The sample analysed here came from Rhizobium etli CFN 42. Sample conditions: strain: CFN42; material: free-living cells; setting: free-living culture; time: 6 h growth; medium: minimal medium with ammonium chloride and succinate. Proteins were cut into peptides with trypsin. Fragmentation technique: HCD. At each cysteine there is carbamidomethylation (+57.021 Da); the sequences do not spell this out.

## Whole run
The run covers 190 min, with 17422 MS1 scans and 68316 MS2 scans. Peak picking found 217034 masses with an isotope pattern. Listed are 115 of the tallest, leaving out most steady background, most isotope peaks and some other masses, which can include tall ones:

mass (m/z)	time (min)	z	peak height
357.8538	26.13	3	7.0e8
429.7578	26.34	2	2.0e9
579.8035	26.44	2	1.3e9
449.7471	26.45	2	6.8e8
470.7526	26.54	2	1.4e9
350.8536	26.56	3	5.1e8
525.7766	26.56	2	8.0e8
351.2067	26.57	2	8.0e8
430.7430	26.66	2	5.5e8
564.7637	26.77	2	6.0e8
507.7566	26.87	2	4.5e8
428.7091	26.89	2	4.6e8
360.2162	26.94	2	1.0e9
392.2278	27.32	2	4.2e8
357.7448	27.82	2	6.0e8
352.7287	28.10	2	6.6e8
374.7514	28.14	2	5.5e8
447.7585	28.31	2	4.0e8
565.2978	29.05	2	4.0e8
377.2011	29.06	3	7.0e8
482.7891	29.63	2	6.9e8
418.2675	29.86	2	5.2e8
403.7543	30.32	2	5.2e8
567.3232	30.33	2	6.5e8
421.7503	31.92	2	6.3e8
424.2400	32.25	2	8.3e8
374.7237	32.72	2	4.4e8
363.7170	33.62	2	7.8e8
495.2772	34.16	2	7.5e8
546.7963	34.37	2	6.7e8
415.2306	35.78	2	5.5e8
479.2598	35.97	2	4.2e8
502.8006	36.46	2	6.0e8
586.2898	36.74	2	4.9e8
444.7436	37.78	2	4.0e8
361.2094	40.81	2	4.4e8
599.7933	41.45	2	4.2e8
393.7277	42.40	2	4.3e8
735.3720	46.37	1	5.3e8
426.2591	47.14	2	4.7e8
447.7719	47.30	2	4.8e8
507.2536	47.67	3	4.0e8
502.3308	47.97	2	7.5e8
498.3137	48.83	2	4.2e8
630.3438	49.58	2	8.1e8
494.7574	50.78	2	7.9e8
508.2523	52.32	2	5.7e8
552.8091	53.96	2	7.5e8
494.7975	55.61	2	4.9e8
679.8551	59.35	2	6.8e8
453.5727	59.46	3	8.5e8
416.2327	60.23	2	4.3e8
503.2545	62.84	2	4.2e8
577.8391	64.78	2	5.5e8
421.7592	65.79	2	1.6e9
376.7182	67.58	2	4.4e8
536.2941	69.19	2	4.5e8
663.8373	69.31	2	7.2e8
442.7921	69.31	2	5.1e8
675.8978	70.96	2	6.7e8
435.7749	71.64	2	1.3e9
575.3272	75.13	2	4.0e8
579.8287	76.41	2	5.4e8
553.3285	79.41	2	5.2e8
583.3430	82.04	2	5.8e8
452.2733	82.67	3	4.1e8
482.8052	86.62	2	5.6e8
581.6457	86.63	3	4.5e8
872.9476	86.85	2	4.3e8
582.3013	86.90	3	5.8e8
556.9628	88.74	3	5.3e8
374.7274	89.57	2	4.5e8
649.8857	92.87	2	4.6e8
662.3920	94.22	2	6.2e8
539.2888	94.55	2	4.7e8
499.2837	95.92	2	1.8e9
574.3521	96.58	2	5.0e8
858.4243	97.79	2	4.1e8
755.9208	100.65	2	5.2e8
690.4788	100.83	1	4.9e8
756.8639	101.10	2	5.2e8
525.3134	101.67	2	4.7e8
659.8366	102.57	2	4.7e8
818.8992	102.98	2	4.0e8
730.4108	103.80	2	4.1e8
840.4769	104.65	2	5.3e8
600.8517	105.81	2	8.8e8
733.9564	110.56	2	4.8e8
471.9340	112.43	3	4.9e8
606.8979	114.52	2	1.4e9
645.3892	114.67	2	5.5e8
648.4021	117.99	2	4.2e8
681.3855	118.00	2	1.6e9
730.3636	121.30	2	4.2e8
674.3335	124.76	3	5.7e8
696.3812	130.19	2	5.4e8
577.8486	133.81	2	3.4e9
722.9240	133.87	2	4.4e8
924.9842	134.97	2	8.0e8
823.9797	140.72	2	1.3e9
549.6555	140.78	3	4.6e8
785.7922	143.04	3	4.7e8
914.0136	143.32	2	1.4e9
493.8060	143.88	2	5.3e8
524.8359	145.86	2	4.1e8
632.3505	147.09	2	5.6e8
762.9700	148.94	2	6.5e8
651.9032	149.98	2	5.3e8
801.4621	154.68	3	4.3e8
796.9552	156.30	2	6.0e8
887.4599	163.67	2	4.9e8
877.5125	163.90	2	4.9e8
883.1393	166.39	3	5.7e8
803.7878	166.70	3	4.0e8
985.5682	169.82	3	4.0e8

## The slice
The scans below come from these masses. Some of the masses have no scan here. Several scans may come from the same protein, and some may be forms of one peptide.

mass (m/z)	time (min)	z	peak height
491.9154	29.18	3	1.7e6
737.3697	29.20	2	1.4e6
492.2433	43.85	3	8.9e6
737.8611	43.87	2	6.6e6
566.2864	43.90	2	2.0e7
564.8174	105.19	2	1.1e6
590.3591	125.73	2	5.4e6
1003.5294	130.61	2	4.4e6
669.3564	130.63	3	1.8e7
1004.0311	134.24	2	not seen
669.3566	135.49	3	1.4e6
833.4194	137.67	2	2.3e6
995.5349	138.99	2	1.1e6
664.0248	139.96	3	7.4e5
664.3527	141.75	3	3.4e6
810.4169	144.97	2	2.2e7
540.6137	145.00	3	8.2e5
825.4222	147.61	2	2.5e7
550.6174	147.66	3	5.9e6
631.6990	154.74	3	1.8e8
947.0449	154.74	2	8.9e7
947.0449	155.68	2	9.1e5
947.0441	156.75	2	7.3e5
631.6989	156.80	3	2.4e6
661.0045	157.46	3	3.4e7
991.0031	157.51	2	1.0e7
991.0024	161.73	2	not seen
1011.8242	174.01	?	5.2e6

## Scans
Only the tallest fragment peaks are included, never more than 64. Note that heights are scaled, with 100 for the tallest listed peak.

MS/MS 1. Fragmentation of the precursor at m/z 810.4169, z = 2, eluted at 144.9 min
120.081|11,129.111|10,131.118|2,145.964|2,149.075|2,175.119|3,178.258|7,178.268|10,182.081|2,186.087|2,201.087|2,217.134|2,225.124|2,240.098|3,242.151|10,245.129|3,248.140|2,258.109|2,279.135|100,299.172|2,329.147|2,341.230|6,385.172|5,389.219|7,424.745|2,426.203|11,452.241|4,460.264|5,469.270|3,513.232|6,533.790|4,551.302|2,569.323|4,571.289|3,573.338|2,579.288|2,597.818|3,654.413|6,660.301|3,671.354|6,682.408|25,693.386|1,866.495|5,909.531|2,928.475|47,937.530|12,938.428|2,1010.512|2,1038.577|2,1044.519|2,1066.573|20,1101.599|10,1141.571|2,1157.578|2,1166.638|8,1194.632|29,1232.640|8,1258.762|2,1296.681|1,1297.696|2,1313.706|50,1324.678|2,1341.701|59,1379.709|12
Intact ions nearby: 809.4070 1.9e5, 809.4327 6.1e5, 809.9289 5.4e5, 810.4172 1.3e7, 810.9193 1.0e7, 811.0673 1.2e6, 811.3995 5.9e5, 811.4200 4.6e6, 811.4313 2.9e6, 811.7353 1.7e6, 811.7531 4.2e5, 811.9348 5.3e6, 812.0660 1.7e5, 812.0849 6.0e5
Match: AIRPMLPSAEQFPY [high]
Protein: Polyribonucleotide nucleotidyltransferase (pnp, Q2KE00)
Fragment annotation: {"182.08": "y1 +Y", "279.14": "y2 +P", "426.20": "y3 +F", "938.43": "y8", "341.23": "b3 +AIR", "569.32": "b5 +PM", "682.41": "b6 +L", "866.50": "b8 +PS", "937.53": "b9 +A", "469.27": "b9^2+", "1066.57": "b10 +E", "533.79": "b10^2+", "1194.63": "b11 +Q", "597.82": "b11^2+", "1341.70": "b12 +F", "671.35": "b12^2+", "424.75": "b8-H2O^2+", "460.26": "b9-H2O^2+", "1324.68": "b12-NH3", "654.41": "a6", "909.53": "a9", "1038.58": "a10", "1166.64": "a11", "1313.71": "a12", "201.09": "int(AE)", "217.13": "int(FP-CO)", "240.10": "int(EQ-H2O)", "245.13": "int(FP)", "258.11": "int(EQ)", "329.15": "int(AEQ)", "385.17": "int(PSAE)", "513.23": "int(PSAEQ)", "660.30": "int(PSAEQF)", "120.08": "Imm-F"}

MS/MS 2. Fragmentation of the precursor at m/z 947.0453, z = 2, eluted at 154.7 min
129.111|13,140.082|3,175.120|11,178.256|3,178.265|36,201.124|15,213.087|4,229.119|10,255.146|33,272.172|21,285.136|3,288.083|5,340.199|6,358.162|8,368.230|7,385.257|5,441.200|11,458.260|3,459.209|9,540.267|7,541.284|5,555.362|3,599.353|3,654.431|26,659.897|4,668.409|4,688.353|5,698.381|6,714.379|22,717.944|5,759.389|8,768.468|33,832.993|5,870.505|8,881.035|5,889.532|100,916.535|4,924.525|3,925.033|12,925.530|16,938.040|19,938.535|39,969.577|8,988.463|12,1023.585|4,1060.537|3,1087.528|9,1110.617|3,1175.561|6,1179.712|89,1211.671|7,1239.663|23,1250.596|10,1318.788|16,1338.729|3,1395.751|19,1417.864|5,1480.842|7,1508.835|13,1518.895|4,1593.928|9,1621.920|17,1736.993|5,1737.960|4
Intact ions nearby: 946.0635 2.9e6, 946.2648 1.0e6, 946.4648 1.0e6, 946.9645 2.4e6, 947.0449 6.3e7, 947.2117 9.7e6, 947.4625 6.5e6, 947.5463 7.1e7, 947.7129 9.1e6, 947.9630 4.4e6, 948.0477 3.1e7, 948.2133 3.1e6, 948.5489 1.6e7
Match: DLETVRPIVSEVGLLPR [high]
Protein: Polyribonucleotide nucleotidyltransferase (pnp, Q2KE00)
Fragment annotation: {"175.12": "y1 +R", "272.17": "y2 +P", "385.26": "y3 +L", "555.36": "y5 +GL", "654.43": "y6 +V", "870.51": "y8 +SE", "969.58": "y9 +V", "1179.71": "y11 +PI", "668.41": "y12^2+ +R", "717.94": "y13^2+ +V", "768.47": "y14^2+ +T", "832.99": "y15^2+ +E", "889.53": "y16^2+ +L", "229.12": "b2 +DL", "358.16": "b3 +E", "459.21": "b4 +T", "714.38": "b6 +VR", "924.53": "b8 +PI", "1023.59": "b9 +V", "1110.62": "b10 +S", "1239.66": "b11 +E", "1338.73": "b12 +V", "1395.75": "b13 +G", "698.38": "b13^2+", "1508.84": "b14 +L", "1621.92": "b15 +L", "255.15": "y2-NH3", "368.23": "y3-NH3", "1318.79": "y12-NH3", "659.90": "y12-NH3^2+", "1417.86": "y13-NH3", "1518.90": "y14-NH3", "441.20": "b4-H2O", "540.27": "b5-H2O", "201.12": "a2", "1211.67": "a11", "1480.84": "a14", "1593.93": "a15", "938.04": "precursor-H2O^2+", "938.54": "precursor-NH3^2+"}

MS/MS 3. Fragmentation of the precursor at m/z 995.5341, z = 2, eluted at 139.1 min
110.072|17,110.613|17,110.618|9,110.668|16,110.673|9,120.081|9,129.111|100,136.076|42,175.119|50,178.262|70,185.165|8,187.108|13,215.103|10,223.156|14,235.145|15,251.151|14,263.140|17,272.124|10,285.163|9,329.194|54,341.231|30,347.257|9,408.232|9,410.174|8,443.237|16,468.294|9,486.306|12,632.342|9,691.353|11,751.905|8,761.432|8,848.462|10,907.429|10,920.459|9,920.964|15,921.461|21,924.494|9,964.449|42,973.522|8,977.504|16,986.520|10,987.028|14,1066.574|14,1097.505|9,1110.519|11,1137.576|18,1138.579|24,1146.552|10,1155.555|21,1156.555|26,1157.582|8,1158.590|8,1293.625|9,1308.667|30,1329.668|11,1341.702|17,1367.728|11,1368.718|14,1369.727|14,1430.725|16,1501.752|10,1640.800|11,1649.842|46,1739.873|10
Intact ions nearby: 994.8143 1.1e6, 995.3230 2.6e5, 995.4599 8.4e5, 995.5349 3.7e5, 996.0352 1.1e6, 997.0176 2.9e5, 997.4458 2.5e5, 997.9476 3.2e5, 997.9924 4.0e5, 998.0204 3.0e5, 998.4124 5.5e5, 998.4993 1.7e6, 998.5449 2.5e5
Compared with scan 1, this peptide measures about 370.23 Da heavier. Shared peaks include scan 1's b3, b10 and b12. Moved by the same mass: that scan's y8 to 1308.67 (y11 here).
Match: AIRPMLPSAEQFPYTLR [fairly high]
Protein: Polyribonucleotide nucleotidyltransferase (pnp, Q2KE00)
Fragment annotation: {"175.12": "y1 +R", "924.49": "y7", "1308.67": "y11", "1649.84": "y14 +PML", "341.23": "b3 +AIR", "1066.57": "b10", "1341.70": "b12 +QF", "632.34": "y5-NH3", "987.03": "precursor-NH3^2+", "120.08": "Imm-F", "136.08": "Imm-Y"}

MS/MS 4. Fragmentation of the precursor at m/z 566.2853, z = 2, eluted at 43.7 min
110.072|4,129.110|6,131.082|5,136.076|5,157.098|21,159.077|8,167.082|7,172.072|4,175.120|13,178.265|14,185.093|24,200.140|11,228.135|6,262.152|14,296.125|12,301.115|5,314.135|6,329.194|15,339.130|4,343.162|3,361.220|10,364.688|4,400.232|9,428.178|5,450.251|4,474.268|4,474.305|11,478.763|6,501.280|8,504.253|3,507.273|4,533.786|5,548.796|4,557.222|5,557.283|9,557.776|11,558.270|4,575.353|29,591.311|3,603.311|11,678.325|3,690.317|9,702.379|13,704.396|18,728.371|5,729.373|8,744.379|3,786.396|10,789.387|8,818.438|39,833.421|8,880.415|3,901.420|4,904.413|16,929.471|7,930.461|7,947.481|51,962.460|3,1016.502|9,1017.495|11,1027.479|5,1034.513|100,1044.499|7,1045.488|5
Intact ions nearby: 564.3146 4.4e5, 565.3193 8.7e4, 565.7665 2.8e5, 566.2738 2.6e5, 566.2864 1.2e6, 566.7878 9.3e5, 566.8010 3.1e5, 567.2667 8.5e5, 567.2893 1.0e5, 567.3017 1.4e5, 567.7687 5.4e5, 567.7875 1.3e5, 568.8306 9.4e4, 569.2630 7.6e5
Match: PSENETLVSR [high]
Protein: Polyribonucleotide nucleotidyltransferase (pnp, Q2KE00)
Fragment annotation: {"175.12": "y1 +R", "262.15": "y2 +S", "361.22": "y3 +V", "474.31": "y4 +L", "575.35": "y5 +T", "704.40": "y6 +E", "818.44": "y7 +N", "947.48": "y8 +E", "1034.51": "y9 +S", "185.09": "b2 +PS", "314.14": "b3 +E", "428.18": "b4 +N", "557.22": "b5 +E", "929.47": "y8-H2O", "930.46": "y8-NH3", "1016.50": "y9-H2O", "1017.50": "y9-NH3", "167.08": "b2-H2O", "296.13": "b3-H2O", "157.10": "a2", "557.28": "precursor-H2O^2+", "557.78": "precursor-NH3^2+"}

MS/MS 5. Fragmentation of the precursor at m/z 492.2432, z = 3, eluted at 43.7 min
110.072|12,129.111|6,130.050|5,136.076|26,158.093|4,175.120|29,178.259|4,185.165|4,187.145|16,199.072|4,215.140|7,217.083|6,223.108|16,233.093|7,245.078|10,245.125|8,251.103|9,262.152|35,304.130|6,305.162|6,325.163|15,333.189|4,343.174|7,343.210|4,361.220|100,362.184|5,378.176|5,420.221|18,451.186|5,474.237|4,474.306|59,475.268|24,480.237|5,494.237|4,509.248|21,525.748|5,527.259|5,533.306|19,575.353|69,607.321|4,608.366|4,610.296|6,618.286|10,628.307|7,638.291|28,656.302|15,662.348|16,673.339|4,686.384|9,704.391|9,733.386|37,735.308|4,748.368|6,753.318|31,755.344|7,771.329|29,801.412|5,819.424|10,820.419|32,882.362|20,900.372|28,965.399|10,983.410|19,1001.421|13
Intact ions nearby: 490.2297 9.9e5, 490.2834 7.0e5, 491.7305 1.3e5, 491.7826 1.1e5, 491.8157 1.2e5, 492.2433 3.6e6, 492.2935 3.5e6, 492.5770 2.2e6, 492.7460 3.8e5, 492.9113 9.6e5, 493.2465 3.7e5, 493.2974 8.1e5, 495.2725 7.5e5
Against scan 4, this peptide measures about 343.15 Da heavier. Shared peaks include that scan's y1, y2, y3, y4, y5 and y6. Shifted by that mass: scan 4's b4 to 771.33 (b7 here), b5 to 900.37 (b8 here).
Match: EGRPSEN[Deamidated]ETLVSR [high]
Protein: Polyribonucleotide nucleotidyltransferase (pnp, Q2KE00)
Fragment annotation: {"175.12": "y1 +R", "262.15": "y2 +S", "361.22": "y3 +V", "474.31": "y4 +L", "575.35": "y5 +T", "704.39": "y6 +E", "819.42": "y7 +N[Deamidated]", "673.34": "y12^2+", "343.17": "b3 +EGR", "527.26": "b5 +PS", "656.30": "b6 +E", "771.33": "b7 +N[Deamidated]", "900.37": "b8 +E", "1001.42": "b9 +T", "158.09": "y1-NH3", "245.13": "y2-NH3", "343.21": "y3-H2O", "686.38": "y6-H2O", "801.41": "y7-H2O", "325.16": "b3-H2O", "509.25": "b5-H2O", "638.29": "b6-H2O", "753.32": "b7-H2O", "882.36": "b8-H2O", "983.41": "b9-H2O", "628.31": "a6", "187.15": "int(TL-CO)", "199.07": "int(SE-H2O)", "215.14": "int(TL)", "217.08": "int(SE)", "245.08": "int(EN[Deamidated])"}

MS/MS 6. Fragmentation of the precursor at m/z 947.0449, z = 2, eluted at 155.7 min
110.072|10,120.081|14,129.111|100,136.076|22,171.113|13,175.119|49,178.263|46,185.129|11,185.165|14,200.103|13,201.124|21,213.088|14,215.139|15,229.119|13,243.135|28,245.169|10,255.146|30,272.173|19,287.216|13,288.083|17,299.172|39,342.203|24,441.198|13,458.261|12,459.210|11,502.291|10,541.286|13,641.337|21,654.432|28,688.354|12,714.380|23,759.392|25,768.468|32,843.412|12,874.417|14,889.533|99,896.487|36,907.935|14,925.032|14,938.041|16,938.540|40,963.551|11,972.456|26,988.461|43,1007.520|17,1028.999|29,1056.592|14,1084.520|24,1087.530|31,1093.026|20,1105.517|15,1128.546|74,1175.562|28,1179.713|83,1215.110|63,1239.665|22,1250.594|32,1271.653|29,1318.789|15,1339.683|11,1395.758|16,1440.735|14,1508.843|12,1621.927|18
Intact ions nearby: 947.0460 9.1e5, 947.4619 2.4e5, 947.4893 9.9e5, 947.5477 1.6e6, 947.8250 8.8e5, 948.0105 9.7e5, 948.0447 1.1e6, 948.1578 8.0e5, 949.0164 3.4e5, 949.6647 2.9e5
The same precursor as scan 2. Recurring here: that scan's b14, b15, y1, y2, y6, y11, y14^2+ and y16^2+.
Match: DLETVRPIVSEVGLLPR [high]
Protein: Polyribonucleotide nucleotidyltransferase (pnp, Q2KE00)
Fragment annotation: {"175.12": "y1 +R", "272.17": "y2 +P", "654.43": "y6", "1179.71": "y11", "768.47": "y14^2+ +TVR", "889.53": "y16^2+ +LE", "229.12": "b2 +DL", "459.21": "b4 +ET", "714.38": "b6 +VR", "1239.67": "b11", "1395.76": "b13 +VG", "1508.84": "b14 +L", "1621.93": "b15 +L", "255.15": "y2-NH3", "1318.79": "y12-NH3", "441.20": "b4-H2O", "201.12": "a2", "938.04": "precursor-H2O^2+", "938.54": "precursor-NH3^2+"}

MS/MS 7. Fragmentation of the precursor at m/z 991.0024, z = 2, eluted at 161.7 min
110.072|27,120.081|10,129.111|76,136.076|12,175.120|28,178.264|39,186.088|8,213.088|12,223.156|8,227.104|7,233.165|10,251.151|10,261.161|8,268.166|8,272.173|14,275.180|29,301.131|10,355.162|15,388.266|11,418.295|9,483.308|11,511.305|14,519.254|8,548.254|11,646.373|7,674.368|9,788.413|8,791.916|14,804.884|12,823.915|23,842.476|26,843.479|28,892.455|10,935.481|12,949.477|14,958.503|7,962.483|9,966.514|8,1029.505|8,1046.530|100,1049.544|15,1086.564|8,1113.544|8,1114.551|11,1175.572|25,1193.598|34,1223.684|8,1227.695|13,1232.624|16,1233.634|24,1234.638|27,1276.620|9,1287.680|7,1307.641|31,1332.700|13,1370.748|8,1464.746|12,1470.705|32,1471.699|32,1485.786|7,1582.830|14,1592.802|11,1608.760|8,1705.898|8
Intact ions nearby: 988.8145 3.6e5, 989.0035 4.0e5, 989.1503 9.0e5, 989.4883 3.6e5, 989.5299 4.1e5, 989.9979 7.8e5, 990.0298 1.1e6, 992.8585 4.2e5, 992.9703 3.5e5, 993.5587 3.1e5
Match: FLLHYNFPPFSVGETGR [high]
Protein: Polyribonucleotide nucleotidyltransferase (pnp, Q2KE00)
Fragment annotation: {"175.12": "y1 +R", "519.25": "y5", "949.48": "y9", "1046.53": "y10 +P", "1193.60": "y11 +F", "1307.64": "y12 +N", "1470.71": "y13 +Y", "261.16": "b2 +FL", "511.31": "b4 +LH", "674.37": "b5 +Y", "788.41": "b6 +N", "935.48": "b7 +F", "1029.51": "y10-NH3", "233.17": "a2", "483.31": "a4", "646.37": "a5", "110.07": "Imm-H", "120.08": "Imm-F", "136.08": "Imm-Y", "1471.70": "y13 13C"}

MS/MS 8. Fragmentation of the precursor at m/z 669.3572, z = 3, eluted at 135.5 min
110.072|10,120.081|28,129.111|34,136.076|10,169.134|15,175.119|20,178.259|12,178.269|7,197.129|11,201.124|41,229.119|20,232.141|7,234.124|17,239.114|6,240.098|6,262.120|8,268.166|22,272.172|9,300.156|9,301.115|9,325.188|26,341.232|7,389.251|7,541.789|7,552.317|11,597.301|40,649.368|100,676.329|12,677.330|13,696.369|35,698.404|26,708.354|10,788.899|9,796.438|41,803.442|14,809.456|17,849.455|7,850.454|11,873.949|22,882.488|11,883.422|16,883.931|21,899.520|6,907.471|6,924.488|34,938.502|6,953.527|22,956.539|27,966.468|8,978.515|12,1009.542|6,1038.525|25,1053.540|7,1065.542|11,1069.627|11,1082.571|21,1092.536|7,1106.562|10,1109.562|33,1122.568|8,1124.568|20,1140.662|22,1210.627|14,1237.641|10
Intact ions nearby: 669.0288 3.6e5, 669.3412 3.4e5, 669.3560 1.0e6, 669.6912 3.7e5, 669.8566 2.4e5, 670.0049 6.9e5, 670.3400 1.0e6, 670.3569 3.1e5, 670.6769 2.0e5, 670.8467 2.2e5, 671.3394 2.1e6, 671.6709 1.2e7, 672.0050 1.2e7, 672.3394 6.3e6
Against scan 3, the neutral mass is about 16.00 Da heavier. The peaks in common include that scan's b3, y1 and y7. Moved by the same mass: that scan's b10 to 1082.57.
Match: AIRPM[Oxidation]LPSAEQFPYTLR [high]
Protein: Polyribonucleotide nucleotidyltransferase (pnp, Q2KE00)
Fragment annotation: {"175.12": "y1 +R", "389.25": "y3 +TL", "552.32": "y4 +Y", "649.37": "y5 +P", "325.19": "y5^2+", "796.44": "y6 +F", "924.49": "y7 +Q", "1053.54": "y8 +E", "1124.57": "y9 +A", "341.23": "b3 +AIR", "698.40": "b6 +PM[Oxidation]L", "882.49": "b8 +PS", "953.53": "b9 +A", "1082.57": "b10 +E", "541.79": "b10^2+", "1210.63": "b11 +Q", "907.47": "y7-NH3", "1106.56": "y9-H2O", "1065.54": "b10-NH3", "597.30": "b11-NH3^2+", "120.08": "Imm-F", "136.08": "Imm-Y"}

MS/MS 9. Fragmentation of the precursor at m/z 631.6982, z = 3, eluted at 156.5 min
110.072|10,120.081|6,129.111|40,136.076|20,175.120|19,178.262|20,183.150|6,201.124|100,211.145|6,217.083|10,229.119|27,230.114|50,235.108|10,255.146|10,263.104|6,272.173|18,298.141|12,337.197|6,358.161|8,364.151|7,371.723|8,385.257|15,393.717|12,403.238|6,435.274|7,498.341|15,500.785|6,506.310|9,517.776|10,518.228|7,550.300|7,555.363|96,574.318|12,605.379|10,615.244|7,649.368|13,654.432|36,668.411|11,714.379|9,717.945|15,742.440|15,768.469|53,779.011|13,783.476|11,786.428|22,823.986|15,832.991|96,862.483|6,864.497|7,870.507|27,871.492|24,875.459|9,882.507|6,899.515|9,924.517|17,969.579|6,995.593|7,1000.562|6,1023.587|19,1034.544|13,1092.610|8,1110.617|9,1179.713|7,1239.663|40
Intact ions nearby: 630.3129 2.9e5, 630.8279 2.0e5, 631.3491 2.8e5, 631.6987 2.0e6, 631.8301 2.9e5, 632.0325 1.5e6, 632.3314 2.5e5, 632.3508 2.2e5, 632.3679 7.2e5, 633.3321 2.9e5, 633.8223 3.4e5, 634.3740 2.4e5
Same neutral mass as scan 6, at another charge. Recurring here: that scan's b2, b6, b11, y1, y2, y6, y11 and y14^2+.
Match: DLETVRPIVSEVGLLPR [high]
Protein: Polyribonucleotide nucleotidyltransferase (pnp, Q2KE00)
Fragment annotation: {"175.12": "y1 +R", "272.17": "y2 +P", "385.26": "y3 +L", "498.34": "y4 +L", "555.36": "y5 +G", "654.43": "y6 +V", "783.48": "y7 +E", "870.51": "y8 +S", "969.58": "y9 +V", "1179.71": "y11 +PI", "668.41": "y12^2+ +R", "717.95": "y13^2+ +V", "768.47": "y14^2+ +T", "832.99": "y15^2+ +E", "229.12": "b2 +DL", "358.16": "b3 +E", "714.38": "b6 +TVR", "924.52": "b8 +PI", "1023.59": "b9 +V", "1110.62": "b10 +S", "1239.66": "b11 +E", "255.15": "y2-NH3", "823.99": "y15-H2O^2+", "1092.61": "b10-H2O", "201.12": "a2", "995.59": "a9", "183.15": "int(PI-CO)", "211.15": "int(PI)", "217.08": "int(SE)"}

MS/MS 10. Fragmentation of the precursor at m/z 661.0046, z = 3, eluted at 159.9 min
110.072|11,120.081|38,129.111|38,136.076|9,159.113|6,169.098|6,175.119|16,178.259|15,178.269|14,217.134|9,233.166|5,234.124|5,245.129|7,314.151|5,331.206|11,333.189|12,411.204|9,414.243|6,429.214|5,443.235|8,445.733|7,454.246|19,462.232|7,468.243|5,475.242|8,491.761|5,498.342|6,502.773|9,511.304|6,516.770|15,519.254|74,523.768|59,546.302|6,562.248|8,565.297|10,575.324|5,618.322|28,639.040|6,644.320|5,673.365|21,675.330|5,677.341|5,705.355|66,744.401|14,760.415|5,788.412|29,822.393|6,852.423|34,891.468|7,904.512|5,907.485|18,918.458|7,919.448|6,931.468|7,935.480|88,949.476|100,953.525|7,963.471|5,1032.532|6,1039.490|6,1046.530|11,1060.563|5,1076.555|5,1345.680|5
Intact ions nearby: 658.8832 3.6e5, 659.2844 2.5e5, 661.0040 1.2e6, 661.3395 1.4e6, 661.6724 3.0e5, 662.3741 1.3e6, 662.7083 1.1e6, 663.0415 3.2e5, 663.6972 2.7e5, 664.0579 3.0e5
The same neutral mass as scan 7, at another charge, but 2 min earlier. Recurring here: that scan's b4, b6, b7, y1, y5, y9 and y10.
Match: FLLHYNFPPFSVGETGR [high]
Protein: Polyribonucleotide nucleotidyltransferase (pnp, Q2KE00)
Fragment annotation: {"175.12": "y1 +R", "333.19": "y3 +TG", "462.23": "y4 +E", "519.25": "y5 +G", "618.32": "y6 +V", "705.36": "y7 +S", "852.42": "y8 +F", "949.48": "y9 +P", "475.24": "y9^2+", "1046.53": "y10 +P", "523.77": "y10^2+", "511.30": "b4", "788.41": "b6 +YN", "935.48": "b7 +F", "468.24": "b7^2+", "1032.53": "b8 +P", "516.77": "b8^2+", "565.30": "b9^2+ +P", "931.47": "y9-H2O", "918.46": "b7-NH3", "1345.68": "b11-H2O", "233.17": "a2", "760.42": "a6", "907.49": "a7", "217.13": "int(FP-CO)", "245.13": "int(FP)", "429.21": "int(PPFS)", "110.07": "Imm-H", "120.08": "Imm-F", "136.08": "Imm-Y"}

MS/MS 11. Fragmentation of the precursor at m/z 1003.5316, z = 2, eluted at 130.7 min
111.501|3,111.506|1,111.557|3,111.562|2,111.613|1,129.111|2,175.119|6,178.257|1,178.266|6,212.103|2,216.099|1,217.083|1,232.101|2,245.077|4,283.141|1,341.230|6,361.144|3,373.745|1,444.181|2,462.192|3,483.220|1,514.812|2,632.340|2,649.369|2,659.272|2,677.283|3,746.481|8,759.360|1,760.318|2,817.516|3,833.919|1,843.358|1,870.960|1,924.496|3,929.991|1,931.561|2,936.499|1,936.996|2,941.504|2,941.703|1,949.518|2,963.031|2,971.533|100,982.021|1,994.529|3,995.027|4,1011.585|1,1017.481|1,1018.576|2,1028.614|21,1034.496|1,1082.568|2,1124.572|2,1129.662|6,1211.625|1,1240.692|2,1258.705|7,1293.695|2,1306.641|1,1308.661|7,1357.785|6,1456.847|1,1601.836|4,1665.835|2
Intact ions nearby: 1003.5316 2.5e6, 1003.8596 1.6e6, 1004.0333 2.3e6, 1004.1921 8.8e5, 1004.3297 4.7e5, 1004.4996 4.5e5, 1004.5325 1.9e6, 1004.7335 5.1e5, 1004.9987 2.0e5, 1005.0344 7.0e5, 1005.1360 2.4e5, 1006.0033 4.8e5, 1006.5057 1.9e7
Same neutral mass as scan 8, in a different charge state, but 5 min earlier. Recurring here: that scan's b3, b10, y1, y5, y7 and y9.
Match: AIRPM[Oxidation]LPSAEQFPYTLR [fairly high]
Protein: Polyribonucleotide nucleotidyltransferase (pnp, Q2KE00)
Fragment annotation: {"175.12": "y1 +R", "649.37": "y5", "924.50": "y7 +QF", "1124.57": "y9 +AE", "1308.66": "y11 +PS", "1665.84": "y14 +PM[Oxidation]L", "341.23": "b3 +AIR", "1082.57": "b10", "632.34": "y5-NH3", "1601.84": "y14-CH4SO", "936.50": "b9-NH3", "1018.58": "b10-CH4SO", "1293.70": "b12-CH4SO", "971.53": "precursor-CH4SO^2+", "994.53": "precursor-H2O^2+", "995.03": "precursor-NH3^2+"}

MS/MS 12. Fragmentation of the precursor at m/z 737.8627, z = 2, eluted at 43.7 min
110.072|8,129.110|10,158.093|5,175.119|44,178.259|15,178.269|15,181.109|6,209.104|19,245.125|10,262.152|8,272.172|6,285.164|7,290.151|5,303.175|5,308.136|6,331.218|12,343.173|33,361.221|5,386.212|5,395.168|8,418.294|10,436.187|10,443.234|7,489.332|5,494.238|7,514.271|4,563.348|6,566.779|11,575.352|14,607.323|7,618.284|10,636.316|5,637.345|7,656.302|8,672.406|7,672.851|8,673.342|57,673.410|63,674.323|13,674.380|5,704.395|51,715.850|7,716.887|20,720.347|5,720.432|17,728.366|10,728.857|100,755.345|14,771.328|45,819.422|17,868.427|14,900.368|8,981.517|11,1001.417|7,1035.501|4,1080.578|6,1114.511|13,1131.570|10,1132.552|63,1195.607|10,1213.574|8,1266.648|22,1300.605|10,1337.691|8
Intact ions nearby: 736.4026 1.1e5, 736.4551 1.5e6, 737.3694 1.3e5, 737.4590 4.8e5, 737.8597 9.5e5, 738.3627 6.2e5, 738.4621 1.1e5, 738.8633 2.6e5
The same neutral mass as scan 5, at another charge and at about the same time. Recurring here: that scan's b9, y1, y2, y3, y5, y6, y7 and y12^2+.
Match: EGRPSEN[Deamidated]ETLVSR [high]
Protein: Polyribonucleotide nucleotidyltransferase (pnp, Q2KE00)
Fragment annotation: {"175.12": "y1 +R", "262.15": "y2 +S", "361.22": "y3 +V", "575.35": "y5 +TL", "704.40": "y6 +E", "819.42": "y7 +N[Deamidated]", "1035.50": "y9 +SE", "1132.55": "y10 +P", "566.78": "y10^2+", "673.34": "y12^2+ +GR", "343.17": "b3 +EGR", "656.30": "b6 +PSE", "771.33": "b7 +N[Deamidated]", "900.37": "b8 +E", "1001.42": "b9 +T", "1114.51": "b10 +L", "1213.57": "b11 +V", "1300.61": "b12 +S", "158.09": "y1-NH3", "245.13": "y2-NH3", "636.32": "y11-NH3^2+", "728.86": "precursor-H2O^2+"}

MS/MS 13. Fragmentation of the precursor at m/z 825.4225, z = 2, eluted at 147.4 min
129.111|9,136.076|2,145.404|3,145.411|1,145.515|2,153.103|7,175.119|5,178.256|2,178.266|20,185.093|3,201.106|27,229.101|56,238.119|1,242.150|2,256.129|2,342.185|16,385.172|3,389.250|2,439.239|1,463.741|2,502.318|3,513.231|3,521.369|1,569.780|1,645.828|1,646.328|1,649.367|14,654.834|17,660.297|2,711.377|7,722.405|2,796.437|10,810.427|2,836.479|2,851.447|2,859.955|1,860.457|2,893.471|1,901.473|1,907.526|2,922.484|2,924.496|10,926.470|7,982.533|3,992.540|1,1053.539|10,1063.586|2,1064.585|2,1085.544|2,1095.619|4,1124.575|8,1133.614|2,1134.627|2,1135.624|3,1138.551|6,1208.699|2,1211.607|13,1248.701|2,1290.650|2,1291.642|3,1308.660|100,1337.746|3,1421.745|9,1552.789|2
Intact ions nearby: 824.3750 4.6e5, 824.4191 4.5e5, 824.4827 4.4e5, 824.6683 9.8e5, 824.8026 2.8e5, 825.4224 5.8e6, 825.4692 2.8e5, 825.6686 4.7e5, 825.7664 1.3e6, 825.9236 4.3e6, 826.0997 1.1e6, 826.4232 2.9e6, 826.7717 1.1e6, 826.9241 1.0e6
Compared with scan 3, the neutral mass is about 340.22 Da lighter. Shared peaks include that scan's y1, y7 and y11.
Match: PMLPSAEQFPYTLR [high]
Protein: Polyribonucleotide nucleotidyltransferase (pnp, Q2KE00)
Fragment annotation: {"175.12": "y1 +R", "389.25": "y3 +TL", "649.37": "y5 +PY", "796.44": "y6 +F", "924.50": "y7 +Q", "1053.54": "y8 +E", "1124.58": "y9 +A", "1211.61": "y10 +S", "1308.66": "y11 +P", "654.83": "y11^2+", "1421.75": "y12 +L", "711.38": "y12^2+", "1552.79": "y13 +M", "229.10": "b2 +PM", "342.19": "b3 +L", "439.24": "b4 +P", "1290.65": "y11-H2O", "1291.64": "y11-NH3", "645.83": "y11-H2O^2+", "201.11": "a2", "185.09": "int(PS)", "238.12": "int(PSA-H2O)", "256.13": "int(PSA)", "385.17": "int(PSAE)", "513.23": "int(PSAEQ)", "660.30": "int(PSAEQF)", "136.08": "Imm-Y", "646.33": "y11-H2O^2+ 13C"}

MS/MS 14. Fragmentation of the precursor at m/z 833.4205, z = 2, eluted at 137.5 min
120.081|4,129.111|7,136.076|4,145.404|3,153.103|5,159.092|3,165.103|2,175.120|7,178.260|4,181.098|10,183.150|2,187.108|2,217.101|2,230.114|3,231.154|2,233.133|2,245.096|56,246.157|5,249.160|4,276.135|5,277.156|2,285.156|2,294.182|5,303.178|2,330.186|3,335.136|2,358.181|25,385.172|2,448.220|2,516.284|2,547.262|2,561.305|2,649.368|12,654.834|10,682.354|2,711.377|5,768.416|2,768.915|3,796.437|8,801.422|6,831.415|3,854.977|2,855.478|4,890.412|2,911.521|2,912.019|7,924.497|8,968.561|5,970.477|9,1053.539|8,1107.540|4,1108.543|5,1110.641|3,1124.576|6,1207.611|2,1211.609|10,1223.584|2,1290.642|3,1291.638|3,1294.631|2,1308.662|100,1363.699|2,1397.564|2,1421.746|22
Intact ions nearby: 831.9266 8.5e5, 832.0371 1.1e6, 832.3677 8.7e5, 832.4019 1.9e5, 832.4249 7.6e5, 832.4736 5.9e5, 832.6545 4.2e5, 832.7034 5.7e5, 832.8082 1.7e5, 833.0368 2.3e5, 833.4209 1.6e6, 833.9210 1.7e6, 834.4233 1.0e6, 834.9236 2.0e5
Relative to scan 13, this peptide measures about 16.00 Da heavier. Recurring here: scan 13's y7, y8, y9, y10, y11, y11^2+, y12 and y12^2+. Moved by the same mass: scan 13's b2 to 245.10, b3 to 358.18.
Match: PM[Oxidation]LPSAEQFPYTLR [high]
Protein: Polyribonucleotide nucleotidyltransferase (pnp, Q2KE00)
Fragment annotation: {"175.12": "y1 +R", "649.37": "y5", "796.44": "y6 +F", "924.50": "y7 +Q", "1053.54": "y8 +E", "1124.58": "y9 +A", "1211.61": "y10 +S", "1308.66": "y11 +P", "654.83": "y11^2+", "1421.75": "y12 +L", "711.38": "y12^2+", "245.10": "b2 +PM[Oxidation]", "358.18": "b3 +L", "1107.54": "y9-NH3", "1290.64": "y11-H2O", "1291.64": "y11-NH3", "181.10": "b2-CH4SO", "294.18": "b3-CH4SO", "217.10": "a2", "330.19": "a3", "801.42": "precursor-CH4SO^2+", "276.14": "int(QF)", "385.17": "int(PSAE)", "120.08": "Imm-F", "136.08": "Imm-Y", "1108.54": "y9-NH3 13C"}

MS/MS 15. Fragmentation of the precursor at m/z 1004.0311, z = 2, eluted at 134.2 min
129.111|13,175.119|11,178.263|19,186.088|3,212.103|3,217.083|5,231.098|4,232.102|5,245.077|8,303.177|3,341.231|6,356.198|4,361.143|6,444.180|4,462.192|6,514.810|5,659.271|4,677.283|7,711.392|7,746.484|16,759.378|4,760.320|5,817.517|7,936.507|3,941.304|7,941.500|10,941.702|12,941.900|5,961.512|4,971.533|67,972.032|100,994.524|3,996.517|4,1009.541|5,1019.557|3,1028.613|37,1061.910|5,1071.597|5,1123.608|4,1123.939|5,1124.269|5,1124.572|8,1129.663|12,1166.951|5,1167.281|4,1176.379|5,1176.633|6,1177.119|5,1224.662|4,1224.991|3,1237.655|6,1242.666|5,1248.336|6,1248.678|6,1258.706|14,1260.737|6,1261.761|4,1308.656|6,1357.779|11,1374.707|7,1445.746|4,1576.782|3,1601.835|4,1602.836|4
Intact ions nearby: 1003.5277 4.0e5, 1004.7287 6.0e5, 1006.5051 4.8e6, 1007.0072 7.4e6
Match: AIRPM[Oxidation]LPSAEQFPYTLR at M+1 [very low]
Protein: Polyribonucleotide nucleotidyltransferase (pnp, Q2KE00), if the peptide is right
Fragment annotation: {"175.12": "y1 +R", "1124.57": "y9", "1308.66": "y11 +PS", "341.23": "b3 +AIR", "1601.84": "y14-CH4SO", "936.51": "b9-NH3", "971.53": "precursor-CH4SO^2+", "994.52": "precursor-H2O^2+", "972.03": "precursor-CH4SO^2+ 13C", "1602.84": "y14-CH4SO 13C"}

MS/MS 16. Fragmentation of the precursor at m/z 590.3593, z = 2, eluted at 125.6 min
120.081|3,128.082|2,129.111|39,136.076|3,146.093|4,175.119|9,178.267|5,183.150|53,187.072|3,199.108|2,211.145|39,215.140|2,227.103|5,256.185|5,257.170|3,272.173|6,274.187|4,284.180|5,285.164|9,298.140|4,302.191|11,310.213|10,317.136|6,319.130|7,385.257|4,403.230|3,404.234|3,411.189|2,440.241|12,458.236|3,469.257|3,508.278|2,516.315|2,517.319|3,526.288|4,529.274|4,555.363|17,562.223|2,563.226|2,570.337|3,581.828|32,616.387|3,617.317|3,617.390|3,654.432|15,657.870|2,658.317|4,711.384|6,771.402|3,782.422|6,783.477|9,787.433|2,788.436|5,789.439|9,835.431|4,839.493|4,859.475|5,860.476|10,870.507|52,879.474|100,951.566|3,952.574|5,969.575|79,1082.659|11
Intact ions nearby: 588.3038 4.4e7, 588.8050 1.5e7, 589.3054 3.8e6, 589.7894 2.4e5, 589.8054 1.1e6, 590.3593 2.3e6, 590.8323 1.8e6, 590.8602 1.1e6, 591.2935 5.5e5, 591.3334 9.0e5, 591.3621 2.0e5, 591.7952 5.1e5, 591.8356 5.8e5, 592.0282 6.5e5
Relative to scan 9, this peptide measures about 713.37 Da lighter. The peaks in common include scan 9's y1, y2, y3, y5, y6, y7, y8 and y9. Moved by the same mass: scan 9's b8 to 211.15 (b2 here), b9 to 310.21 (b3 here), b11 to 526.29 (b5 here).
Match: PIVSEVGLLPR [high]
Protein: Polyribonucleotide nucleotidyltransferase (pnp, Q2KE00)
Fragment annotation: {"175.12": "y1 +R", "272.17": "y2 +P", "385.26": "y3 +L", "555.36": "y5 +GL", "654.43": "y6 +V", "783.48": "y7 +E", "870.51": "y8 +S", "969.58": "y9 +V", "1082.66": "y10 +I", "211.15": "b2 +PI", "310.21": "b3 +V", "526.29": "b5 +SE", "951.57": "y9-H2O", "508.28": "b5-H2O", "183.15": "a2"}

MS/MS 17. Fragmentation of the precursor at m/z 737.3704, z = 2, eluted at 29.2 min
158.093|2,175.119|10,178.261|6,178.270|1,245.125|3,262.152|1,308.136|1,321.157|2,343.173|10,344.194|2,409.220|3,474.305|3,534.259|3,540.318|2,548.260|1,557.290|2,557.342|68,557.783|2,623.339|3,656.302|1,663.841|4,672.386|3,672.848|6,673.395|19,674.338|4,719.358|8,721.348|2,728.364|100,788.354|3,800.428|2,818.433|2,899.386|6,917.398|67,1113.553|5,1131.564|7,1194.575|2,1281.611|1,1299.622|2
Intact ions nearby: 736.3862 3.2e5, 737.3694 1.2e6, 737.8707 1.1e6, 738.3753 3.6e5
Compared with scan 5, this peptide measures about 0.98 Da lighter. Recurring here: scan 5's b3, b6, y1, y2 and y4. Shifted by that mass, divided by the ion's charge: that scan's b8 to 899.39, y7 to 818.43, y12^2+ to 672.85.
Match: EGRPSENETLVSR [high]
Protein: Polyribonucleotide nucleotidyltransferase (pnp, Q2KE00)
Fragment annotation: {"175.12": "y1 +R", "262.15": "y2 +S", "474.31": "y4 +LV", "818.43": "y7 +NET", "1131.56": "y10 +PSE", "672.85": "y12^2+ +GR", "343.17": "b3 +EGR", "656.30": "b6 +PSE", "899.39": "b8 +NE", "1299.62": "b12", "158.09": "y1-NH3", "245.13": "y2-NH3", "344.19": "y3-NH3", "557.34": "y5-H2O", "800.43": "y7-H2O", "1113.55": "y10-H2O", "663.84": "y12-H2O^2+", "548.26": "b10-H2O^2+", "1194.58": "b11-H2O", "1281.61": "b12-H2O", "728.36": "precursor-H2O^2+"}

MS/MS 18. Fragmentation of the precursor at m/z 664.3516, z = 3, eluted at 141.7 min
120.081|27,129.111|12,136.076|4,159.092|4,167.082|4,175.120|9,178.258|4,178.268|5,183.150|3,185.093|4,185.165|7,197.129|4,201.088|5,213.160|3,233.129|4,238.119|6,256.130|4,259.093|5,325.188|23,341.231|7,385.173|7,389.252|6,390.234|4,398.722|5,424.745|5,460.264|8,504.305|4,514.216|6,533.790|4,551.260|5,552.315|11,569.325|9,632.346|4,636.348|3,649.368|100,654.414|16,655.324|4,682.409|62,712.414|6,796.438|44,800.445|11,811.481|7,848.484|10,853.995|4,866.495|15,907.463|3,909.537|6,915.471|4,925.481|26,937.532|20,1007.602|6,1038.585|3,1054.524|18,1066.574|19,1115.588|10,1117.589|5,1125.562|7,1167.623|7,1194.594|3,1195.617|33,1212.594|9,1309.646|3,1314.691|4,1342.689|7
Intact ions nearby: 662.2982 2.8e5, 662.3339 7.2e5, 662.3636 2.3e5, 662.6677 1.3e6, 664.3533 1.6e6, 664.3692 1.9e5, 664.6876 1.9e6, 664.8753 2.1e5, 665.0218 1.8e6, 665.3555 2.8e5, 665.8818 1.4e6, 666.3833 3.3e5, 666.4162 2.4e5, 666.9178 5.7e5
Against scan 3, the neutral mass is about 0.98 Da heavier. The peaks in common include that scan's b3, b10 and y1. Shifted by that mass: that scan's b12 to 1342.69, y7 to 925.48, y11 to 1309.65.
Match: AIRPMLPSAEQ[Deamidated]FPYTLR [high]
Protein: Polyribonucleotide nucleotidyltransferase (pnp, Q2KE00)
Fragment annotation: {"175.12": "y1 +R", "389.25": "y3 +TL", "552.32": "y4 +Y", "649.37": "y5 +P", "325.19": "y5^2+", "796.44": "y6 +F", "398.72": "y6^2+", "925.48": "y7 +Q[Deamidated]", "1054.52": "y8 +E", "1125.56": "y9 +A", "1212.59": "y10 +S", "1309.65": "y11 +P", "655.32": "y11^2+", "341.23": "b3 +AIR", "569.33": "b5 +PM", "682.41": "b6 +L", "390.23": "b7^2+ +P", "866.50": "b8 +S", "937.53": "b9 +A", "1066.57": "b10 +E", "533.79": "b10^2+", "1195.62": "b11 +Q[Deamidated]", "1342.69": "b12 +F", "632.35": "y5-NH3", "907.46": "y7-H2O", "848.48": "b8-H2O", "424.75": "b8-H2O^2+", "460.26": "b9-H2O^2+", "654.41": "a6", "909.54": "a9", "1038.59": "a10", "1167.62": "a11", "1314.69": "a12", "167.08": "int(PS-H2O)", "185.09": "int(PS)", "201.09": "int(AE)", "238.12": "int(PSA-H2O)", "256.13": "int(PSA)", "259.09": "int(EQ[Deamidated])", "385.17": "int(PSAE)", "514.22": "int(PSAEQ[Deamidated])", "120.08": "Imm-F", "136.08": "Imm-Y"}

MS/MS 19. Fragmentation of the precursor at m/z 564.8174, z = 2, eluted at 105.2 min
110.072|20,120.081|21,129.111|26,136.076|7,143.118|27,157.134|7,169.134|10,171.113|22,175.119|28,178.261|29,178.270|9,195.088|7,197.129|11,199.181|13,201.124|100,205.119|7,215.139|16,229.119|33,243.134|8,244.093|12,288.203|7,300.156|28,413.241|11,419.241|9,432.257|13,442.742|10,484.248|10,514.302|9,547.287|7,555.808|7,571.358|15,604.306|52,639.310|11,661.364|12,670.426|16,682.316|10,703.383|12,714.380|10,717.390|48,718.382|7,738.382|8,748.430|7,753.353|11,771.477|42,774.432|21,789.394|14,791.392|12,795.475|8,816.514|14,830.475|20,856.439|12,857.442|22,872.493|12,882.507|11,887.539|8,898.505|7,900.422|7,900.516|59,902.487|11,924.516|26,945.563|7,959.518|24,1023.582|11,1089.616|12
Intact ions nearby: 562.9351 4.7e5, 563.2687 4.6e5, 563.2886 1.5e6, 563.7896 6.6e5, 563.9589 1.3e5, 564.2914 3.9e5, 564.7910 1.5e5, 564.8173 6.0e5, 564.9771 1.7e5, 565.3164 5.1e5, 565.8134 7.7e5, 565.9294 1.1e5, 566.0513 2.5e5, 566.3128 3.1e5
Compared with scan 9, the neutral mass is about 764.45 Da lighter. Recurring here: scan 9's b2, b6, b8 and b9.
Match: DLETVRPIVS [high]
Protein: Polyribonucleotide nucleotidyltransferase (pnp, Q2KE00)
Fragment annotation: {"205.12": "y2 +VS", "571.36": "y5 +RPI", "670.43": "y6 +V", "771.48": "y7 +T", "900.52": "y8 +E", "229.12": "b2 +DL", "714.38": "b6", "924.52": "b8 +PI", "1023.58": "b9 +V", "882.51": "y8-H2O", "201.12": "a2", "555.81": "precursor-H2O^2+"}

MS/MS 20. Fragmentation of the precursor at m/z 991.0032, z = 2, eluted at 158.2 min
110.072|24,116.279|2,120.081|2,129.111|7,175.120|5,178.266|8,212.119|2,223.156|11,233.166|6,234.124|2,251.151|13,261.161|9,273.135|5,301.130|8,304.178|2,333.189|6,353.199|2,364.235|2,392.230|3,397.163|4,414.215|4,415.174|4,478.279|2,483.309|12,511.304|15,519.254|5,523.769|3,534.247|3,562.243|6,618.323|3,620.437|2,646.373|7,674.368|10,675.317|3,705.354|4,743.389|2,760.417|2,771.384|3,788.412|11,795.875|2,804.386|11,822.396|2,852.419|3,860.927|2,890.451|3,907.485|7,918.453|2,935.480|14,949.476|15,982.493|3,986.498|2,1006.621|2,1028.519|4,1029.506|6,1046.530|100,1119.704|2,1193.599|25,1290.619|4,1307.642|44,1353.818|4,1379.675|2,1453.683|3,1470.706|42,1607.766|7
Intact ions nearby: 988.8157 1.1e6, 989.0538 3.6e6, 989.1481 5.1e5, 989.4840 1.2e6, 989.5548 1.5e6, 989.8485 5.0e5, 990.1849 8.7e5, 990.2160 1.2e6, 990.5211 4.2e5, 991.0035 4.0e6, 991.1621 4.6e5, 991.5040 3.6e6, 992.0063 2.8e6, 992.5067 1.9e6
The same neutral mass as scan 10, in a different charge state, but 2 min earlier. The peaks in common include scan 10's y3, y5, y6, y7, y8, y9, y10 and y10^2+.
Match: FLLHYNFPPFSVGETGR [high]
Protein: Polyribonucleotide nucleotidyltransferase (pnp, Q2KE00)
Fragment annotation: {"175.12": "y1 +R", "333.19": "y3 +TG", "519.25": "y5 +GE", "618.32": "y6 +V", "705.35": "y7 +S", "852.42": "y8 +F", "949.48": "y9 +P", "1046.53": "y10 +P", "523.77": "y10^2+", "1193.60": "y11 +F", "1307.64": "y12 +N", "1470.71": "y13 +Y", "1607.77": "y14 +H", "804.39": "y14^2+", "860.93": "y15^2+ +L", "261.16": "b2 +FL", "511.30": "b4 +LH", "674.37": "b5 +Y", "788.41": "b6 +N", "935.48": "b7 +F", "1028.52": "y10-H2O", "1029.51": "y10-NH3", "1290.62": "y12-NH3", "1453.68": "y13-NH3", "795.88": "y14-NH3^2+", "771.38": "b6-NH3", "918.45": "b7-NH3", "233.17": "a2", "483.31": "a4", "646.37": "a5", "760.42": "a6", "907.49": "a7", "982.49": "precursor-NH3^2+", "223.16": "int(LH-CO)", "251.15": "int(LH)", "273.14": "int(HY-CO)", "301.13": "int(HY)", "364.24": "int(LLH)", "414.22": "int(LHY)", "415.17": "int(HYN)", "562.24": "int(HYNF)", "110.07": "Imm-H", "120.08": "Imm-F"}

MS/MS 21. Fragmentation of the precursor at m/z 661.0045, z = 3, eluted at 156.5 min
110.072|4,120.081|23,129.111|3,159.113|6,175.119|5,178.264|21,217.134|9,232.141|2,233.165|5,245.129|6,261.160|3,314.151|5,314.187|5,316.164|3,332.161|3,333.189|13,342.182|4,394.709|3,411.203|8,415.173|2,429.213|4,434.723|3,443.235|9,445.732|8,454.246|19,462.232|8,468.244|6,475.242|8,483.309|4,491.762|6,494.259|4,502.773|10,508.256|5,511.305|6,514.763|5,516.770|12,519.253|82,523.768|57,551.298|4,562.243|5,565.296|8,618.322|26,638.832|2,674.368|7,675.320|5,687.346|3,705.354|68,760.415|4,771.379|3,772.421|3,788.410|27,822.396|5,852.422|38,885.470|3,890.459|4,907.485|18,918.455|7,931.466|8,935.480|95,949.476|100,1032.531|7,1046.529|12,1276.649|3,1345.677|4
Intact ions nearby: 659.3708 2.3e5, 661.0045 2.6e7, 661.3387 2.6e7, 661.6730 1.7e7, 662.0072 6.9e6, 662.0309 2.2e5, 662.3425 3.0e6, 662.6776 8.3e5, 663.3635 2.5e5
The same neutral mass as scan 20, at another charge, but 2 min earlier. Shared peaks include that scan's y3, y5, y6, y7, y8, y9, y10 and y10^2+.
Match: FLLHYNFPPFSVGETGR [high]
Protein: Polyribonucleotide nucleotidyltransferase (pnp, Q2KE00)
Fragment annotation: {"175.12": "y1 +R", "232.14": "y2 +G", "333.19": "y3 +T", "462.23": "y4 +E", "519.25": "y5 +G", "618.32": "y6 +V", "705.35": "y7 +S", "852.42": "y8 +F", "949.48": "y9 +P", "475.24": "y9^2+", "1046.53": "y10 +P", "523.77": "y10^2+", "261.16": "b2 +FL", "511.31": "b4 +LH", "674.37": "b5 +Y", "788.41": "b6 +N", "394.71": "b6^2+", "935.48": "b7 +F", "468.24": "b7^2+", "1032.53": "b8 +P", "516.77": "b8^2+", "565.30": "b9^2+ +P", "1276.65": "b10 +F", "638.83": "b10^2+", "316.16": "y3-NH3", "687.35": "y7-H2O", "931.47": "y9-H2O", "514.76": "y10-H2O^2+", "771.38": "b6-NH3", "918.46": "b7-NH3", "508.26": "b8-NH3^2+", "1345.68": "b11-H2O", "233.17": "a2", "483.31": "a4", "760.42": "a6", "907.49": "a7", "217.13": "int(FP-CO)", "245.13": "int(FP)", "314.15": "int(PFS-H2O)", "332.16": "int(PFS)", "342.18": "int(FPP)", "415.17": "int(HYN)", "429.21": "int(PPFS)", "562.24": "int(HYNF)", "110.07": "Imm-H", "120.08": "Imm-F"}

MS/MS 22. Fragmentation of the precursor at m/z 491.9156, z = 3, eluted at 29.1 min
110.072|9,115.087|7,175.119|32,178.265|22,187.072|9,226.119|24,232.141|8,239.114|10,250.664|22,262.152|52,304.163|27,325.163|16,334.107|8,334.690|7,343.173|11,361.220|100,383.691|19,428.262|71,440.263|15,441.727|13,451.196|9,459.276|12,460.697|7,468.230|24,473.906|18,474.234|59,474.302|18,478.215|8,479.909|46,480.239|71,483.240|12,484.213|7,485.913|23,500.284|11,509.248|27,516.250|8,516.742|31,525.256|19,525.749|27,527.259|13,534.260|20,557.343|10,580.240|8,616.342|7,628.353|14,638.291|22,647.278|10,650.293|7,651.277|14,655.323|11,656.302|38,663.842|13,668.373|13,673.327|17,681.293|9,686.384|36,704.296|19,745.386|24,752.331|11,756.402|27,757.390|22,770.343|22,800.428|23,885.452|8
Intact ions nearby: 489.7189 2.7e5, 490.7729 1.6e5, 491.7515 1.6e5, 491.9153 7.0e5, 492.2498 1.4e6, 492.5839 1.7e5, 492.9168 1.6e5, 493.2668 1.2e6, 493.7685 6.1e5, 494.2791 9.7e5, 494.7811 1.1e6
Same neutral mass as scan 17, in a different charge state and at about the same time. Shared peaks include that scan's b3, b6, y1, y2 and y4.
Match: EGRPSENETLVSR [high]
Protein: Polyribonucleotide nucleotidyltransferase (pnp, Q2KE00)
Fragment annotation: {"175.12": "y1 +R", "262.15": "y2 +S", "361.22": "y3 +V", "474.30": "y4 +L", "187.07": "b2 +EG", "343.17": "b3 +R", "527.26": "b5 +PS", "656.30": "b6 +E", "770.34": "b7 +N", "557.34": "y5-H2O", "686.38": "y6-H2O", "800.43": "y7-H2O", "663.84": "y12-H2O^2+", "325.16": "b3-H2O", "509.25": "b5-H2O", "638.29": "b6-H2O", "752.33": "b7-H2O", "485.91": "precursor-H2O^3+"}

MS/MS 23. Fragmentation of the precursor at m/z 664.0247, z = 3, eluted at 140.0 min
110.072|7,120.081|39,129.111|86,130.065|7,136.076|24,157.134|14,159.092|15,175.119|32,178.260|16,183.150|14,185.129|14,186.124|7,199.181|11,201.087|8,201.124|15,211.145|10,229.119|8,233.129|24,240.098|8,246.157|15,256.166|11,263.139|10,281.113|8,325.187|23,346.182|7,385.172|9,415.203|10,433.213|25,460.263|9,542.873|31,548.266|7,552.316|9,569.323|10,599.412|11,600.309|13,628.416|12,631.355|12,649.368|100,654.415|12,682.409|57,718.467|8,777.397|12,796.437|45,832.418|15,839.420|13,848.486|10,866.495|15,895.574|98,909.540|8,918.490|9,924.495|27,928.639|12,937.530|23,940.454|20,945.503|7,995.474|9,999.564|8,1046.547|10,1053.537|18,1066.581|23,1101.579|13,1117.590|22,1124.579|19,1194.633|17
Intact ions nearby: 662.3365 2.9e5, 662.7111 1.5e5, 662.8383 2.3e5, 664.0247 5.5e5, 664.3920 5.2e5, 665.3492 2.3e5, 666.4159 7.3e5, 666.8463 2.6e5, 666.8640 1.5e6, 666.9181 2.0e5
Same neutral mass as scan 3, at another charge. Recurring here: scan 3's b10, y1 and y7.
Match: AIRPMLPSAEQFPYTLR [high]
Protein: Polyribonucleotide nucleotidyltransferase (pnp, Q2KE00)
Fragment annotation: {"175.12": "y1 +R", "552.32": "y4 +YTL", "649.37": "y5 +P", "325.19": "y5^2+", "796.44": "y6 +F", "924.50": "y7 +Q", "1053.54": "y8 +E", "1124.58": "y9 +A", "185.13": "b2 +AI", "569.32": "b5 +RPM", "682.41": "b6 +L", "866.50": "b8 +PS", "937.53": "b9 +A", "1066.58": "b10 +E", "1194.63": "b11 +Q", "186.12": "y3-H2O^2+", "631.36": "y5-H2O", "848.49": "b8-H2O", "460.26": "b9-H2O^2+", "157.13": "a2", "654.42": "a6", "909.54": "a9", "183.15": "int(LP-CO)", "201.09": "int(AE)", "211.15": "int(LP)", "385.17": "int(PSAE)", "120.08": "Imm-F", "136.08": "Imm-Y"}

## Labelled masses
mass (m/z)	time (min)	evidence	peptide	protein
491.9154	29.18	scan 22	EGRPSENETLVSR	pnp
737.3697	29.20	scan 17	EGRPSENETLVSR	pnp
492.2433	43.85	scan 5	EGRPSEN[Deamidated]ETLVSR	pnp
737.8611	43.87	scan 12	EGRPSEN[Deamidated]ETLVSR	pnp
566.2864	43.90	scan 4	PSENETLVSR	pnp
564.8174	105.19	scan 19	DLETVRPIVS	pnp
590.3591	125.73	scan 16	PIVSEVGLLPR	pnp
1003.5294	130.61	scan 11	AIRPM[Oxidation]LPSAEQFPYTLR	pnp
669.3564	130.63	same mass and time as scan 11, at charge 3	AIRPM[Oxidation]LPSAEQFPYTLR	pnp
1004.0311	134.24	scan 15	AIRPM[Oxidation]LPSAEQFPYTLR at M+1 (only a guess)	pnp, if the peptide is right
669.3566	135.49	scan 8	AIRPM[Oxidation]LPSAEQFPYTLR	pnp
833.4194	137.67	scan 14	PM[Oxidation]LPSAEQFPYTLR	pnp
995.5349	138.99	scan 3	AIRPMLPSAEQFPYTLR	pnp
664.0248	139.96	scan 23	AIRPMLPSAEQFPYTLR	pnp
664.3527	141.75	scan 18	AIRPMLPSAEQ[Deamidated]FPYTLR	pnp
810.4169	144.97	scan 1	AIRPMLPSAEQFPY	pnp
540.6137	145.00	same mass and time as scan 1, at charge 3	AIRPMLPSAEQFPY	pnp
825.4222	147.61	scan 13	PMLPSAEQFPYTLR	pnp
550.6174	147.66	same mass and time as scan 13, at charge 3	PMLPSAEQFPYTLR	pnp
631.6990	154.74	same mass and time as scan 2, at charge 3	DLETVRPIVSEVGLLPR	pnp
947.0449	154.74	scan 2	DLETVRPIVSEVGLLPR	pnp
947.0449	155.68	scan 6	DLETVRPIVSEVGLLPR	pnp
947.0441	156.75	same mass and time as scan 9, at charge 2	DLETVRPIVSEVGLLPR	pnp
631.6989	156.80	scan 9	DLETVRPIVSEVGLLPR	pnp
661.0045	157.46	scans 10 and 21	FLLHYNFPPFSVGETGR	pnp
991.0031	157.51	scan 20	FLLHYNFPPFSVGETGR	pnp
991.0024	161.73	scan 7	FLLHYNFPPFSVGETGR	pnp
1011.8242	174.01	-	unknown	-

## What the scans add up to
- Scans 1, 2, 3, 4, 5, 6, 7, 8, 9, 10, 11, 12, 13, 14, 16, 17, 18, 19, 20, 21, 22 and 23: 9 peptides of Polyribonucleotide nucleotidyltransferase (pnp, Q2KE00). These scans cover residues 81-93, 321-337, 377-393 and 411-427 of its 712 residues. Scan 15 may belong here too.